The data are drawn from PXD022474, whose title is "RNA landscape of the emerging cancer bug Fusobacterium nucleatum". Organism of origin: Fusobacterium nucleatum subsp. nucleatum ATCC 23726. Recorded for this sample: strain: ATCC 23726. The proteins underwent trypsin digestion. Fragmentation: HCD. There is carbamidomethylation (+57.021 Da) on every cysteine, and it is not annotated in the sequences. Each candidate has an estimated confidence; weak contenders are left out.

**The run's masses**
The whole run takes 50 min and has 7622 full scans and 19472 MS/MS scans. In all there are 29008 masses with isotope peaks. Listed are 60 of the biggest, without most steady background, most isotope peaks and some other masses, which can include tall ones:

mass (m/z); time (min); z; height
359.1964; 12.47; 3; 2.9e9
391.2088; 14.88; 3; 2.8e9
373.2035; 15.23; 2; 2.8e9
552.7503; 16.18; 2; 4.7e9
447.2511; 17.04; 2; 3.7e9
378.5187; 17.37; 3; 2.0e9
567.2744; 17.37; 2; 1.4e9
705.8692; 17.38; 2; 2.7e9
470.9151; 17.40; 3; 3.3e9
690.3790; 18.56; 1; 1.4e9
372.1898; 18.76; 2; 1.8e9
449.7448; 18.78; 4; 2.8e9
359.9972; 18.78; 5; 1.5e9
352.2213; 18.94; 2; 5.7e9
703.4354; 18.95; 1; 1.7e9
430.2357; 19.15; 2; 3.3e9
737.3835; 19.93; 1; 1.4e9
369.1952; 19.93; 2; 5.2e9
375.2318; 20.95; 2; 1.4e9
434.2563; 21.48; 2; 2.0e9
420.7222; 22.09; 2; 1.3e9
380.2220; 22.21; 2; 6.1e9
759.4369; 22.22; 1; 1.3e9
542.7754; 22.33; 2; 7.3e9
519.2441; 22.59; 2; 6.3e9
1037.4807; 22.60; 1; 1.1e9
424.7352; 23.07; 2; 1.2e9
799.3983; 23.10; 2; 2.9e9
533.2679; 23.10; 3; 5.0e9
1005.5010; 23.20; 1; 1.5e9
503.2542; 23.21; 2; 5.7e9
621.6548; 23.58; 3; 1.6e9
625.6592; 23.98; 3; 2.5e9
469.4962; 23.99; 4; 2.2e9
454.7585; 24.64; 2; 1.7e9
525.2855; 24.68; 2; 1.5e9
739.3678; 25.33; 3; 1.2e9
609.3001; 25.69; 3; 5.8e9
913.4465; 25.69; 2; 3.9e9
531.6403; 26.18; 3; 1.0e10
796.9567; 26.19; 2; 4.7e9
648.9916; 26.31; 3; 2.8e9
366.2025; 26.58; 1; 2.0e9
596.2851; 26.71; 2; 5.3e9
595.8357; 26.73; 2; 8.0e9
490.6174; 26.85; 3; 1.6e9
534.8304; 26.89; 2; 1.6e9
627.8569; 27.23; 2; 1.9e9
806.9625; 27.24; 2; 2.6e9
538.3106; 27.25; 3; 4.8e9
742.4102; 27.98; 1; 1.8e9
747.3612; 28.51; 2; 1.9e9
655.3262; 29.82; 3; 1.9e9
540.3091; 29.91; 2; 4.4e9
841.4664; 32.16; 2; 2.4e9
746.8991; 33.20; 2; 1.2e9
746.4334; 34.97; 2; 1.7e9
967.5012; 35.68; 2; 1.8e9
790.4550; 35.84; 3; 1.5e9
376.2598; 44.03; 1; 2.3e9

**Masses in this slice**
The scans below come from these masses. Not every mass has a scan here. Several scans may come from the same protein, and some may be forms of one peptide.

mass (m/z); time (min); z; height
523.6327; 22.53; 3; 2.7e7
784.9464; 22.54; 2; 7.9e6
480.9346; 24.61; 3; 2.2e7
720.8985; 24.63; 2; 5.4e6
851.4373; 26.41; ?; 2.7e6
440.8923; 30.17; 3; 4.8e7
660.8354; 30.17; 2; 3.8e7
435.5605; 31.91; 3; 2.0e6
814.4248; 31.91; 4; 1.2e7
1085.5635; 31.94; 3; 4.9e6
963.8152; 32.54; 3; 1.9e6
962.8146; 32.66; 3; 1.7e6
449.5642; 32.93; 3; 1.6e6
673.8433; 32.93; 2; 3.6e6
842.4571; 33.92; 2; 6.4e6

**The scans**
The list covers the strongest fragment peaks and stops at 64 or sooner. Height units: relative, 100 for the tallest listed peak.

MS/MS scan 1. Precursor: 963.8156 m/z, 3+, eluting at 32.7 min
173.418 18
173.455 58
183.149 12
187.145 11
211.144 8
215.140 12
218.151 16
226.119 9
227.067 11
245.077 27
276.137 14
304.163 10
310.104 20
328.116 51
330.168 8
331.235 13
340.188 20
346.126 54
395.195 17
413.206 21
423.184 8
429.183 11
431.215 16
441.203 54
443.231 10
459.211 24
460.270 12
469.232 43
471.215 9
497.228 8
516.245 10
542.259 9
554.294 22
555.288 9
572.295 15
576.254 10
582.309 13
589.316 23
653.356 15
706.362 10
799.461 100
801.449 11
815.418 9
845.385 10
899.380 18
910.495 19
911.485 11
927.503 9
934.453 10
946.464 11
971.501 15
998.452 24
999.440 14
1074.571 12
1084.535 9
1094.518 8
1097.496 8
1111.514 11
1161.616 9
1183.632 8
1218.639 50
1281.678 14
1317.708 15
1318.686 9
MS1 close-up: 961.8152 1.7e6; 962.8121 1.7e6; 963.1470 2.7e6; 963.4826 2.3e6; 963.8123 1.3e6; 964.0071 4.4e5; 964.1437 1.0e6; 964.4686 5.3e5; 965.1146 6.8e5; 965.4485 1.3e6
Interpreted peaks: internal-PI-CO at 183.149 | internal-TI-CO at 187.145 | internal-PI at 211.144 | internal-TI at 215.140 | y2 at 218.151 | internal-QP at 226.119 | b2-H2O at 227.067 | b2 at 245.077 | internal-FQ at 276.137 | b3-H2O at 328.116 | internal-DTI at 330.168 | y3 at 331.235 | internal-PIE at 340.188 | b3 at 346.126 | a4 at 431.215 | b4-H2O at 441.203 | b4 at 459.211 | internal-PIEE at 469.232 | b5 at 572.295 | y5 at 589.316 | b6-H2O at 653.356 | y7 at 799.461 | y8-NH3 at 910.495 | y10 at 1161.616 | y11 at 1218.639 | y12 at 1317.708
Ranked matches: {"EDTILVSVM[+15.9949]HANNEVGSFQPIEEIAK via the M+3 peak": "95%"}
From: Cysteine desulfurase (nifS, D5RE20)

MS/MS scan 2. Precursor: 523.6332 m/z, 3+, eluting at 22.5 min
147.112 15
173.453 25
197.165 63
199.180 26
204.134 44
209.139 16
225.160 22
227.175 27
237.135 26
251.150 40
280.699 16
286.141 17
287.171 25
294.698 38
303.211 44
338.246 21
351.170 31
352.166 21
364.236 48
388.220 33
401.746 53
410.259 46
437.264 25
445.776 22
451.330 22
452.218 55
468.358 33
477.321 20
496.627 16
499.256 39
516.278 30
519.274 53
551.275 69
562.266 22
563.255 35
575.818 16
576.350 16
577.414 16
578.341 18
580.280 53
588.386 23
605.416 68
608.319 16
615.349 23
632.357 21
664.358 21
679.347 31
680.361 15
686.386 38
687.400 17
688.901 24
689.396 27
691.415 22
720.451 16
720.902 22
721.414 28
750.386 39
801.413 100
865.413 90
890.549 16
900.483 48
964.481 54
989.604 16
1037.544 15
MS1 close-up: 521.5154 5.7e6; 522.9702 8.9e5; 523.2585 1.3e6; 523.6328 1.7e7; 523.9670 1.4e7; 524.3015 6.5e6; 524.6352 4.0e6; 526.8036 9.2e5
Interpreted peaks: y1 at 147.112 | internal-II-CO at 199.180 | y2 at 204.134 | internal-HV-CO at 209.139 | b2-NH3 at 225.160 | internal-II at 227.175 | internal-HV at 237.135 | internal-LH at 251.150 | internal-VDA at 286.141 | y3-CH4SO at 287.171 | b5-NH3++ at 294.698 | b5++ at 303.211 | b3-NH3 at 338.246 | y3 at 351.170 | internal-HVD at 352.166 | internal-ILH at 364.236 | y4-CH4SO at 388.220 | b7-NH3++ at 401.746 | b7++ at 410.259 | b8-NH3++ at 437.264 | b8++ at 445.776 | b4-NH3 at 451.330 | y4 at 452.218 | b4 at 468.358 | internal-IILH at 477.321 | y5-CH4SO at 516.278 | y10-CH4SO++ at 519.274 | y10++ at 551.275 | y5-H2O at 562.266 | y5-NH3 at 563.255 | y5 at 580.280 | b5-NH3 at 588.386 | b5 at 605.416 | y6-CH4SO at 615.349 | y12-CH4SO++ at 632.357 | y12++ at 664.358 | y6 at 679.347 | y7-CH4SO at 686.386 | y13-CH4SO++ at 688.901 | y13++ at 720.902 | y7 at 750.386 | y8-CH4SO at 801.413 | y8 at 865.413 | b8 at 890.549 | y9-CH4SO at 900.483 | y9 at 964.481 | y10-CH4SO at 1037.544
Ranked matches: {"KIILHVDAVQTM[+15.9949]GK": "99%"}
From: Cysteine desulfurase (nifS, D5RE20)

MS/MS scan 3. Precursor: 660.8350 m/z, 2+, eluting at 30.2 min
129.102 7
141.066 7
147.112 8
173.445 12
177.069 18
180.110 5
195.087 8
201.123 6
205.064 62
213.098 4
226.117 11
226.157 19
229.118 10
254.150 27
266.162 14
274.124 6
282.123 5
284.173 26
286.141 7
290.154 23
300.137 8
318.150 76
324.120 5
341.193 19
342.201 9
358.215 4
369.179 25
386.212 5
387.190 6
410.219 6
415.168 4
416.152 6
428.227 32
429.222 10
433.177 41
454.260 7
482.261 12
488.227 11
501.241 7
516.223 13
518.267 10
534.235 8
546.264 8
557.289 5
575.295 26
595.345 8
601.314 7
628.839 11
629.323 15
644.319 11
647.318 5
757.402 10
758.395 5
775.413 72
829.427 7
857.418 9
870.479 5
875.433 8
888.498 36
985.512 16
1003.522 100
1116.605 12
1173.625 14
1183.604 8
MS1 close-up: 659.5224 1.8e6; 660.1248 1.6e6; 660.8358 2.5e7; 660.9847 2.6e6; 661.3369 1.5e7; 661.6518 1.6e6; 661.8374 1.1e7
Interpreted peaks: y1-H2O at 129.102 | b2-CH4SO at 141.066 | y1 at 147.112 | a2 at 177.069 | internal-GH at 195.087 | internal-LS at 201.123 | b2 at 205.064 | internal-ID at 229.118 | b3-CH4SO at 254.150 | y2-H2O at 266.162 | y2 at 284.173 | internal-GID at 286.141 | a3 at 290.154 | b3-H2O at 300.137 | b3 at 318.150 | y3 at 341.193 | internal-IDL at 342.201 | b4-CH4SO at 369.179 | y4-H2O at 410.219 | b4-H2O at 415.168 | y4 at 428.227 | b4 at 433.177 | b5-CH4SO at 482.261 | a5 at 518.267 | b5 at 546.264 | y5-H2O at 557.289 | y5 at 575.295 | b6-CH4SO at 595.345 | p-CH4SO++ at 628.839 | y6-H2O at 644.319 | y7-H2O at 757.402 | y7-NH3 at 758.395 | y7 at 775.413 | y8-H2O at 870.479 | b8-H2O at 875.433 | y8 at 888.498 | y9-H2O at 985.512 | y9 at 1003.522 | y10 at 1116.605 | y11 at 1173.625
Ranked matches: {"M[+15.9949]GIDLLSFSGHK": "99%"}
From: Cysteine desulfurase (nifS, D5RE20)

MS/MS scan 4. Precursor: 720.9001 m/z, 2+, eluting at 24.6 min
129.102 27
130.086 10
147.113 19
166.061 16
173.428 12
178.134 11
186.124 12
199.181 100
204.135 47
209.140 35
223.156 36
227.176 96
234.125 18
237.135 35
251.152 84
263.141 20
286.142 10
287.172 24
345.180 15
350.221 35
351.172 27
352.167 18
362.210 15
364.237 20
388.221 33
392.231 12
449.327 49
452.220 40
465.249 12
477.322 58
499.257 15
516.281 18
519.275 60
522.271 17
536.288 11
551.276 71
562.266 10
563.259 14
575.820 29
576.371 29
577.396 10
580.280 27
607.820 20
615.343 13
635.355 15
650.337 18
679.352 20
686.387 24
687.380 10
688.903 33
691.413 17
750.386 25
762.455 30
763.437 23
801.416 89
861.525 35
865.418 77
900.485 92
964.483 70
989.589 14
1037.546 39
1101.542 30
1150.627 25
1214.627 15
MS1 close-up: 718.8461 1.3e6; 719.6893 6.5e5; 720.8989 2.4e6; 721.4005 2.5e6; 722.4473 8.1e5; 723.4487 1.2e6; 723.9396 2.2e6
Relative to scan 2, this peptide measures about 128.09 Da lighter. Shared peaks include scan 2's y3, y4, y5, y6, y7, y8, y9 and y10++. Moved by the same mass: that scan's b5 to 477.322 (b4 here), b8 to 762.455 (b7 here).
Interpreted peaks: y1-H2O at 129.102 | y1-NH3 at 130.086 | y1 at 147.113 | y2-H2O at 186.124 | a2 at 199.181 | y2 at 204.135 | internal-HV-CO at 209.140 | internal-LH-CO at 223.156 | b2 at 227.176 | internal-HV at 237.135 | internal-LH at 251.152 | internal-VDA at 286.142 | y3-CH4SO at 287.172 | internal-LHV at 350.221 | y3 at 351.172 | internal-ILH at 364.237 | y4-CH4SO at 388.221 | a4 at 449.327 | y4 at 452.220 | internal-LHVD at 465.249 | b4 at 477.322 | y5-CH4SO at 516.281 | y10-CH4SO++ at 519.275 | y10++ at 551.276 | y5-H2O at 562.266 | y5-NH3 at 563.259 | y11-CH4SO++ at 575.820 | y5 at 580.280 | y11++ at 607.820 | y6 at 679.352 | y7-CH4SO at 686.387 | p-CH4SO++ at 688.903 | b6 at 691.413 | y7 at 750.386 | b7 at 762.455 | y8-CH4SO at 801.416 | b8 at 861.525 | y8 at 865.418 | y9-CH4SO at 900.485 | y9 at 964.483 | b9 at 989.589 | y10-CH4SO at 1037.546 | y10 at 1101.542 | y11-CH4SO at 1150.627 | y11 at 1214.627
Ranked matches: {"IILHVDAVQTM[+15.9949]GK": "99%"}
From: Cysteine desulfurase (nifS, D5RE20)

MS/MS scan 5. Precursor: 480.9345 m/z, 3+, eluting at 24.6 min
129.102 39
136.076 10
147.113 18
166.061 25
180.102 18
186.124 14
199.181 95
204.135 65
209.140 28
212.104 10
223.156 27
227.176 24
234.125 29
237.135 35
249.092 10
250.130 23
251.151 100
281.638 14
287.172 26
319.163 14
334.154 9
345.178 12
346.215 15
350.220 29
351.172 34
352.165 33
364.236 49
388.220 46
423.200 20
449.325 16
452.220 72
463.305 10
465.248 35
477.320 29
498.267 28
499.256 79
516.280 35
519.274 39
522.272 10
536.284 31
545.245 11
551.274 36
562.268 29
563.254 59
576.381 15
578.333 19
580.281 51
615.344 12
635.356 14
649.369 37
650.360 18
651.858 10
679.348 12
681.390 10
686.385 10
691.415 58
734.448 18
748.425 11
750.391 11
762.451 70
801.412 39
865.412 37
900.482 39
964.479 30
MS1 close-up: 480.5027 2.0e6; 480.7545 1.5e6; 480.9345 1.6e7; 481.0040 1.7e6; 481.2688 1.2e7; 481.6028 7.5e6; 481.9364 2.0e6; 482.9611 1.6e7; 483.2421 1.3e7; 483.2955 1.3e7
Same neutral mass as scan 4, at another charge and at about the same time. Recurring here: that scan's y3, y4, y5, y6, y7, y8, y9 and y10++.
Interpreted peaks: y1-H2O at 129.102 | y1 at 147.113 | y2-H2O at 186.124 | a2 at 199.181 | y2 at 204.135 | internal-HV-CO at 209.140 | internal-LH-CO at 223.156 | b2 at 227.176 | internal-HV at 237.135 | internal-TM[+15.9949] at 249.092 | internal-LH at 251.151 | y5-H2O++ at 281.638 | y3-CH4SO at 287.172 | b6++ at 346.215 | internal-LHV at 350.220 | y3 at 351.172 | internal-HVD at 352.165 | internal-ILH at 364.236 | y4-CH4SO at 388.220 | internal-HVDA at 423.200 | a4 at 449.325 | y4 at 452.220 | internal-ILHV at 463.305 | internal-LHVD at 465.248 | b4 at 477.320 | y5-CH4SO at 516.280 | y10-CH4SO++ at 519.274 | y10++ at 551.274 | y5-H2O at 562.268 | y5-NH3 at 563.254 | b5 at 576.381 | y5 at 580.281 | y6-CH4SO at 615.344 | y6 at 679.348 | y7-CH4SO at 686.385 | b6 at 691.415 | y7 at 750.391 | b7 at 762.451 | y8-CH4SO at 801.412 | y8 at 865.412 | y9-CH4SO at 900.482 | y9 at 964.479
Ranked matches: {"IILHVDAVQTM[+15.9949]GK": "99%"}
From: Cysteine desulfurase (nifS, D5RE20)

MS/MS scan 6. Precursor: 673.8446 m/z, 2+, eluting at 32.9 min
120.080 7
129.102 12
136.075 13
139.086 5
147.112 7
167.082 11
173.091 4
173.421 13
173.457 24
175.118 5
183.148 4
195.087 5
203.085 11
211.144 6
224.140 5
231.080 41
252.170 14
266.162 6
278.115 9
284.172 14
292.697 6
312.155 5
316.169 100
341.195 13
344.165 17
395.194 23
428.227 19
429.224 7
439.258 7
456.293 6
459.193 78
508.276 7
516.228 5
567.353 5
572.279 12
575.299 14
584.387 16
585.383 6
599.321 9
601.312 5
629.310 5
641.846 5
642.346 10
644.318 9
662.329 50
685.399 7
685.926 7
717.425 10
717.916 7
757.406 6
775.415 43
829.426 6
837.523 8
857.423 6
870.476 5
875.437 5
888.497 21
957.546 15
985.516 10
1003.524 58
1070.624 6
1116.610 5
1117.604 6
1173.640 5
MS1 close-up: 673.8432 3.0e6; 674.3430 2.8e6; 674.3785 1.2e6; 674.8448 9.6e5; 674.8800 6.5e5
Compared with scan 3, this peptide measures about 26.02 Da heavier. The peaks in common include scan 3's y3, y4, y5, y7, y8, y9, y10 and y11. Moved by the same mass: scan 3's b2 to 231.080, b3 to 344.165, b4 to 459.193, b5 to 572.279.
Interpreted peaks: imm(F) at 120.080 | y1-H2O at 129.102 | y1 at 147.112 | internal-GH at 195.087 | a2 at 203.085 | b2 at 231.080 | y2-H2O at 266.162 | y2 at 284.172 | a3 at 316.169 | y3 at 341.195 | b3 at 344.165 | y4 at 428.227 | b4 at 459.193 | b5 at 572.279 | y5 at 575.299 | y6-H2O at 644.318 | y6 at 662.329 | y7-H2O at 757.406 | y7 at 775.415 | y8 at 888.497 | y9-H2O at 985.516 | y9 at 1003.524 | y10 at 1116.610 | y10 iso1 at 1117.604 | y11 at 1173.640
Ranked matches: {"[+42.0106]-MGIDLLSFSGHK": "90%"}
From: Cysteine desulfurase (nifS, D5RE20)

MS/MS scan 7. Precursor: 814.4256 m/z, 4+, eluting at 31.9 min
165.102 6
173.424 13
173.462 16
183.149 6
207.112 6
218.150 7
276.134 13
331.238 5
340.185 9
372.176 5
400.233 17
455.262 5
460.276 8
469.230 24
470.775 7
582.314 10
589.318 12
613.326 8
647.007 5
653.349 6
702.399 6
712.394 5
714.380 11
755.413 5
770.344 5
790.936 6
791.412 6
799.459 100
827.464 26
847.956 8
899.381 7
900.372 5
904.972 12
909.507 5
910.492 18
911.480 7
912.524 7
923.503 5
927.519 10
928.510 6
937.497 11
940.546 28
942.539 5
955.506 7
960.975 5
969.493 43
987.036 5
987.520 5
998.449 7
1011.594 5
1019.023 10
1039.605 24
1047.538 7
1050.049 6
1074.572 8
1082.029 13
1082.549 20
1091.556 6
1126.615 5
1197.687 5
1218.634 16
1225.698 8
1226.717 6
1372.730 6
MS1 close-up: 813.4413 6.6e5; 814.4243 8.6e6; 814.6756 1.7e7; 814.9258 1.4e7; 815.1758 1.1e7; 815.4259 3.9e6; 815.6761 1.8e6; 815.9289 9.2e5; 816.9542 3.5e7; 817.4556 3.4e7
Interpreted peaks: y2 at 218.150 | internal-FQ at 276.134 | y3 at 331.238 | internal-PIE at 340.185 | internal-IEE at 372.176 | y7++ at 400.233 | y8-H2O++ at 455.262 | y4 at 460.276 | internal-PIEE at 469.230 | b8++ at 470.775 | internal-PIEEI at 582.314 | y5 at 589.318 | b5 at 613.326 | internal-PIEEIA at 653.349 | y6 at 702.399 | b6 at 714.380 | b13++ at 755.413 | b14++ at 790.936 | y7 at 799.459 | b7 at 827.464 | b15++ at 847.956 | b16++ at 904.972 | y8-H2O at 909.507 | y8-NH3 at 910.492 | b8-NH3 at 923.503 | y8 at 927.519 | b8 at 940.546 | b17-NH3++ at 960.975 | b17++ at 969.493 | b18++ at 1019.023 | b9 at 1039.605 | b19++ at 1047.538 | y9 at 1074.572 | b20-H2O++ at 1082.029 | b20-NH3++ at 1082.549 | y11 at 1218.634 | b11 at 1225.698 | b12 at 1372.730
Ranked matches: {"VLREDTILVSVM[+15.9949]HANNEVGSFQPIEEIAK": "99%"}
From: Cysteine desulfurase (nifS, D5RE20)

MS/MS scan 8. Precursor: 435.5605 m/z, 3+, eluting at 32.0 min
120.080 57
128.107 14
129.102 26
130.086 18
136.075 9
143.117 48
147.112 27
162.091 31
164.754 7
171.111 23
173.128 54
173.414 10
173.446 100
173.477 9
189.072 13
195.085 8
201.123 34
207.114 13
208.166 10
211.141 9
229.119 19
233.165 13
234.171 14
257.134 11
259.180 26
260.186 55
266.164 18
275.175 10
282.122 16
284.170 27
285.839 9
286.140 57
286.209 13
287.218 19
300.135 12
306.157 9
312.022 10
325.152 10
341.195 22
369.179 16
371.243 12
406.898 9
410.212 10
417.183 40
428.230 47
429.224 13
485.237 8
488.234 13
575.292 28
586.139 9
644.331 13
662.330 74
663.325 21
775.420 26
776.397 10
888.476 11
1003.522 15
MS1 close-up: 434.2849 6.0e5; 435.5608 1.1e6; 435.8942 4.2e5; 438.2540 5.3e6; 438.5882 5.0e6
Against scan 3, the neutral mass is about 16.00 Da lighter. Recurring here: that scan's y1, y2, y3, y4, y5, y7 and y9. Shifted by that mass: scan 3's b2 to 189.072, b4 to 417.183.
Interpreted peaks: imm(F) at 120.080 | y1-H2O at 129.102 | y1-NH3 at 130.086 | y1 at 147.112 | b2 at 189.072 | y2-H2O at 266.164 | internal-SGH at 282.122 | y2 at 284.170 | internal-GID at 286.140 | y3 at 341.195 | y4-H2O at 410.212 | b4 at 417.183 | y4 at 428.230 | y5 at 575.292 | y6-H2O at 644.331 | y6 at 662.330 | y7 at 775.420 | y8 at 888.476 | y9 at 1003.522
Ranked matches: {"MGIDLLSFSGHK": "99%"}
From: Cysteine desulfurase (nifS, D5RE20)

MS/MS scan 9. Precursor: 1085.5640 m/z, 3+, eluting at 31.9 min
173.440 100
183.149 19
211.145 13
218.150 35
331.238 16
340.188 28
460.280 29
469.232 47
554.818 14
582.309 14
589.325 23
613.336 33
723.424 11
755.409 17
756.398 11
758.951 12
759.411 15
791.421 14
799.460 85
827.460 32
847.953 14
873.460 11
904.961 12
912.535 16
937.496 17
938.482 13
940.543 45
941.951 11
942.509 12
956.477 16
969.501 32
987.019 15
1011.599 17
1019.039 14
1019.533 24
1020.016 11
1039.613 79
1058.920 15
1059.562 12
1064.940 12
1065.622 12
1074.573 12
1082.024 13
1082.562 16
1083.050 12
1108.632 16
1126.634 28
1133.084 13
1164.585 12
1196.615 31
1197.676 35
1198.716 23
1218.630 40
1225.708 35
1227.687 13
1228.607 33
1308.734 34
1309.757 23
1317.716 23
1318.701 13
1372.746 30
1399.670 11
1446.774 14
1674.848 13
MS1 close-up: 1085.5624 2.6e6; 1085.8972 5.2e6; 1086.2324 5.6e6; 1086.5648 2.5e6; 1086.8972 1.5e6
Same neutral mass as scan 7, in a different charge state and at about the same time. Recurring here: scan 7's b18++, y2, y3, y4, y5, y7, y9 and y11.
Interpreted peaks: internal-PI-CO at 183.149 | internal-PI at 211.145 | y2 at 218.150 | y3 at 331.238 | internal-PIE at 340.188 | y4 at 460.280 | internal-PIEE at 469.232 | b10-H2O++ at 554.818 | internal-PIEEI at 582.309 | y5 at 589.325 | b5 at 613.336 | b13++ at 755.409 | y7 at 799.460 | b7 at 827.460 | b15++ at 847.953 | b16++ at 904.961 | b8 at 940.543 | y17++ at 941.951 | b17++ at 969.501 | b18++ at 1019.039 | b18++ iso1 at 1019.533 | b9 at 1039.613 | y9 at 1074.573 | b10-H2O at 1108.632 | b10 at 1126.634 | b21++ at 1164.585 | y11 at 1218.630 | b11 at 1225.708 | b22++ at 1228.607 | y12 at 1317.716 | b12 at 1372.746 | y13 at 1446.774 | y15 at 1674.848
Ranked matches: {"VLREDTILVSVM[+15.9949]HANNEVGSFQPIEEIAK": "99%"}
From: Cysteine desulfurase (nifS, D5RE20)

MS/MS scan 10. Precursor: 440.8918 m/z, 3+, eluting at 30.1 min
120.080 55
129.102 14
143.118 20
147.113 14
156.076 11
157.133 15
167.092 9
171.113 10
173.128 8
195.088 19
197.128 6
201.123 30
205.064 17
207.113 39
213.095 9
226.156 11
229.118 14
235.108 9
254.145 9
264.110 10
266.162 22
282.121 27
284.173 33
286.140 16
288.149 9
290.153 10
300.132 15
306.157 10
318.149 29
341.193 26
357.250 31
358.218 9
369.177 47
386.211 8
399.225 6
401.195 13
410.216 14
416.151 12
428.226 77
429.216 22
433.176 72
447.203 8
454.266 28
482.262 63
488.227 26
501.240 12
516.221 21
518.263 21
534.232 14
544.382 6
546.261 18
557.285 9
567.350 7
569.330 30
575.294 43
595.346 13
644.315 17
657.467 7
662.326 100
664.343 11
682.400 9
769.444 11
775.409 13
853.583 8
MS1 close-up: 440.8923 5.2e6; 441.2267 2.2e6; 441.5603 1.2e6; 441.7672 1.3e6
The same neutral mass as scan 3, in a different charge state and at about the same time. Recurring here: that scan's b4, b5, y1, y2, y3, y4, y5 and y7.
Interpreted peaks: imm(F) at 120.080 | y1-H2O at 129.102 | internal-GI-CO at 143.118 | y1 at 147.113 | internal-GH-CO at 167.092 | internal-GI at 171.113 | internal-LS-CO at 173.128 | internal-GH at 195.088 | internal-LS at 201.123 | b2 at 205.064 | internal-SF-CO at 207.113 | internal-ID at 229.118 | internal-SF at 235.108 | internal-SGH-H2O at 264.110 | y2-H2O at 266.162 | internal-SGH at 282.121 | y2 at 284.173 | internal-GID at 286.140 | y5++ at 288.149 | a3 at 290.153 | b3 at 318.149 | y3 at 341.193 | b4-CH4SO at 369.177 | internal-GIDL at 399.225 | y4-H2O at 410.216 | y4 at 428.226 | b4 at 433.176 | b5-CH4SO at 482.262 | a5 at 518.263 | b5 at 546.261 | y5-H2O at 557.285 | y5 at 575.294 | b6-CH4SO at 595.346 | y6-H2O at 644.315 | y6 at 662.326 | y7 at 775.409
Ranked matches: {"M[+15.9949]GIDLLSFSGHK": "99%"}
From: Cysteine desulfurase (nifS, D5RE20)

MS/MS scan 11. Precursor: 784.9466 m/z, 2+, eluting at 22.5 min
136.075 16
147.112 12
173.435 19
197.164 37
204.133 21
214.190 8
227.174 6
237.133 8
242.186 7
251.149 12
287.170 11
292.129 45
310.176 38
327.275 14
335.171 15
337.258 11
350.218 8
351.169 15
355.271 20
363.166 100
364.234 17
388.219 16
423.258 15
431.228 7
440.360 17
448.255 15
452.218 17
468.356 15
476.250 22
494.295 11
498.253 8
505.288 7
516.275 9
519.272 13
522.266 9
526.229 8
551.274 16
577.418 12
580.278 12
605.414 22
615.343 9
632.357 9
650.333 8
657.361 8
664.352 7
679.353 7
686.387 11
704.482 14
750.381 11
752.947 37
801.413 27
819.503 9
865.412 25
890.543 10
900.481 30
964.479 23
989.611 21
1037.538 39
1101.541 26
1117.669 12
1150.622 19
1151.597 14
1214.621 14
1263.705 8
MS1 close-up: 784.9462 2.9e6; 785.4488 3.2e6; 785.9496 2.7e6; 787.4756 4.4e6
The same neutral mass as scan 2, in a different charge state and at about the same time. The peaks in common include scan 2's y4, y5, y6, y7, y8, y9, y10++ and y12++.
Interpreted peaks: y1 at 147.112 | y2 at 204.133 | a2 at 214.190 | b2 at 242.186 | y3-CH4SO at 287.170 | a3 at 327.275 | b3-H2O at 337.258 | internal-LHV at 350.218 | y3 at 351.169 | b3 at 355.271 | internal-ILH at 364.234 | y4-CH4SO at 388.219 | a4 at 440.360 | y4 at 452.218 | b4 at 468.356 | y5-CH4SO at 516.275 | y10-CH4SO++ at 519.272 | y10++ at 551.274 | a5 at 577.418 | y5 at 580.278 | b5 at 605.414 | y6-CH4SO at 615.343 | y12-CH4SO++ at 632.357 | y12++ at 664.352 | y6 at 679.353 | y7-CH4SO at 686.387 | b6 at 704.482 | y7 at 750.381 | p-CH4SO++ at 752.947 | y8-CH4SO at 801.413 | b7 at 819.503 | y8 at 865.412 | b8 at 890.543 | y9-CH4SO at 900.481 | y9 at 964.479 | b9 at 989.611 | y10-CH4SO at 1037.538 | y10 at 1101.541 | b10 at 1117.669 | y11-CH4SO at 1150.622 | y11 at 1214.621 | y12-CH4SO at 1263.705
Ranked matches: {"KIILHVDAVQTM[+15.9949]GK": "99%"}
From: Cysteine desulfurase (nifS, D5RE20)

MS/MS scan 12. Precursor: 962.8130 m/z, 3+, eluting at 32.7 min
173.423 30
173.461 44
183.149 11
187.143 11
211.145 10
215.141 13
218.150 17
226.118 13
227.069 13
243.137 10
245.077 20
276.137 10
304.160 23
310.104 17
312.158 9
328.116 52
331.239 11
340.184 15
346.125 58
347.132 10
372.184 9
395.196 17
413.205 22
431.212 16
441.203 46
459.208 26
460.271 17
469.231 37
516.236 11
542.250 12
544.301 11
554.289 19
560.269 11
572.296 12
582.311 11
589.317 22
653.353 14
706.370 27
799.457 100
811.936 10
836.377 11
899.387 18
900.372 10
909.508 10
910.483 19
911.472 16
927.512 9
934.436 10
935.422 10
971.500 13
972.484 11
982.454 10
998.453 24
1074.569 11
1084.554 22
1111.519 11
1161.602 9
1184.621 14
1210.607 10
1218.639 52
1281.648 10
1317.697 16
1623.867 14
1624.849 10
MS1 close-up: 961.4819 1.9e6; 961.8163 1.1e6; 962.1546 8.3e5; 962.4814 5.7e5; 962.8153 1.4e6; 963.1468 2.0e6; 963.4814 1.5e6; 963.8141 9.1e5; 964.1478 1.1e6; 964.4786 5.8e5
Compared with scan 9, this peptide measures about 368.25 Da lighter. Shared peaks include scan 9's y2, y3, y4, y5, y7, y9, y11 and y12. Shifted by that mass: that scan's b5 to 245.077 (b2 here), b7 to 459.208 (b4 here), b8 to 572.296 (b5 here).
Interpreted peaks: internal-PI-CO at 183.149 | internal-TI-CO at 187.143 | internal-PI at 211.145 | internal-TI at 215.141 | y2 at 218.150 | internal-QP at 226.118 | b2-H2O at 227.069 | b2 at 245.077 | internal-FQ at 276.137 | b3-H2O at 328.116 | y3 at 331.239 | internal-PIE at 340.184 | b3 at 346.125 | a4 at 431.212 | b4-H2O at 441.203 | b4 at 459.208 | y4 at 460.271 | internal-PIEE at 469.231 | a5 at 544.301 | b5-H2O at 554.289 | b5 at 572.296 | internal-PIEEI at 582.311 | y5 at 589.317 | b6-H2O at 653.353 | y7 at 799.457 | y8-H2O at 909.508 | y8-NH3 at 910.483 | y8 at 927.512 | y9 at 1074.569 | y10 at 1161.602 | y11 at 1218.639 | y12 at 1317.697
Ranked matches: {"EDTILVSVM[+15.9949]HANNEVGSFQPIEEIAK": "99%"}
From: Cysteine desulfurase (nifS, D5RE20)

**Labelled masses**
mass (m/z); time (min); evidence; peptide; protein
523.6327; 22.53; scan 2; KIILHVDAVQTM[+15.9949]GK; nifS
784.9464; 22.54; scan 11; KIILHVDAVQTM[+15.9949]GK; nifS
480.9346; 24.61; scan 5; IILHVDAVQTM[+15.9949]GK; nifS
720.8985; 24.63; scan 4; IILHVDAVQTM[+15.9949]GK; nifS
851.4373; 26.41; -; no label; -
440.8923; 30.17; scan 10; M[+15.9949]GIDLLSFSGHK; nifS
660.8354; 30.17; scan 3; M[+15.9949]GIDLLSFSGHK; nifS
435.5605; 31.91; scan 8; MGIDLLSFSGHK; nifS
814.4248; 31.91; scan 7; VLREDTILVSVM[+15.9949]HANNEVGSFQPIEEIAK; nifS
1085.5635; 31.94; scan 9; VLREDTILVSVM[+15.9949]HANNEVGSFQPIEEIAK; nifS
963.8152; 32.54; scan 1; EDTILVSVM[+15.9949]HANNEVGSFQPIEEIAK via the M+3 peak; nifS
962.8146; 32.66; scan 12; EDTILVSVM[+15.9949]HANNEVGSFQPIEEIAK; nifS
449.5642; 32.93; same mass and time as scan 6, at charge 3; [+42.0106]-MGIDLLSFSGHK; nifS
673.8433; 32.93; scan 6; [+42.0106]-MGIDLLSFSGHK; nifS
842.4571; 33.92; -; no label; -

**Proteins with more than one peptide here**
- Scans 1, 2, 3, 4, 5, 6, 7, 8, 9, 10, 11 and 12: 5 peptides of Cysteine desulfurase (nifS, D5RE20). These scans cover residues 135-163, 169-182 and 190-201 of its 397 residues.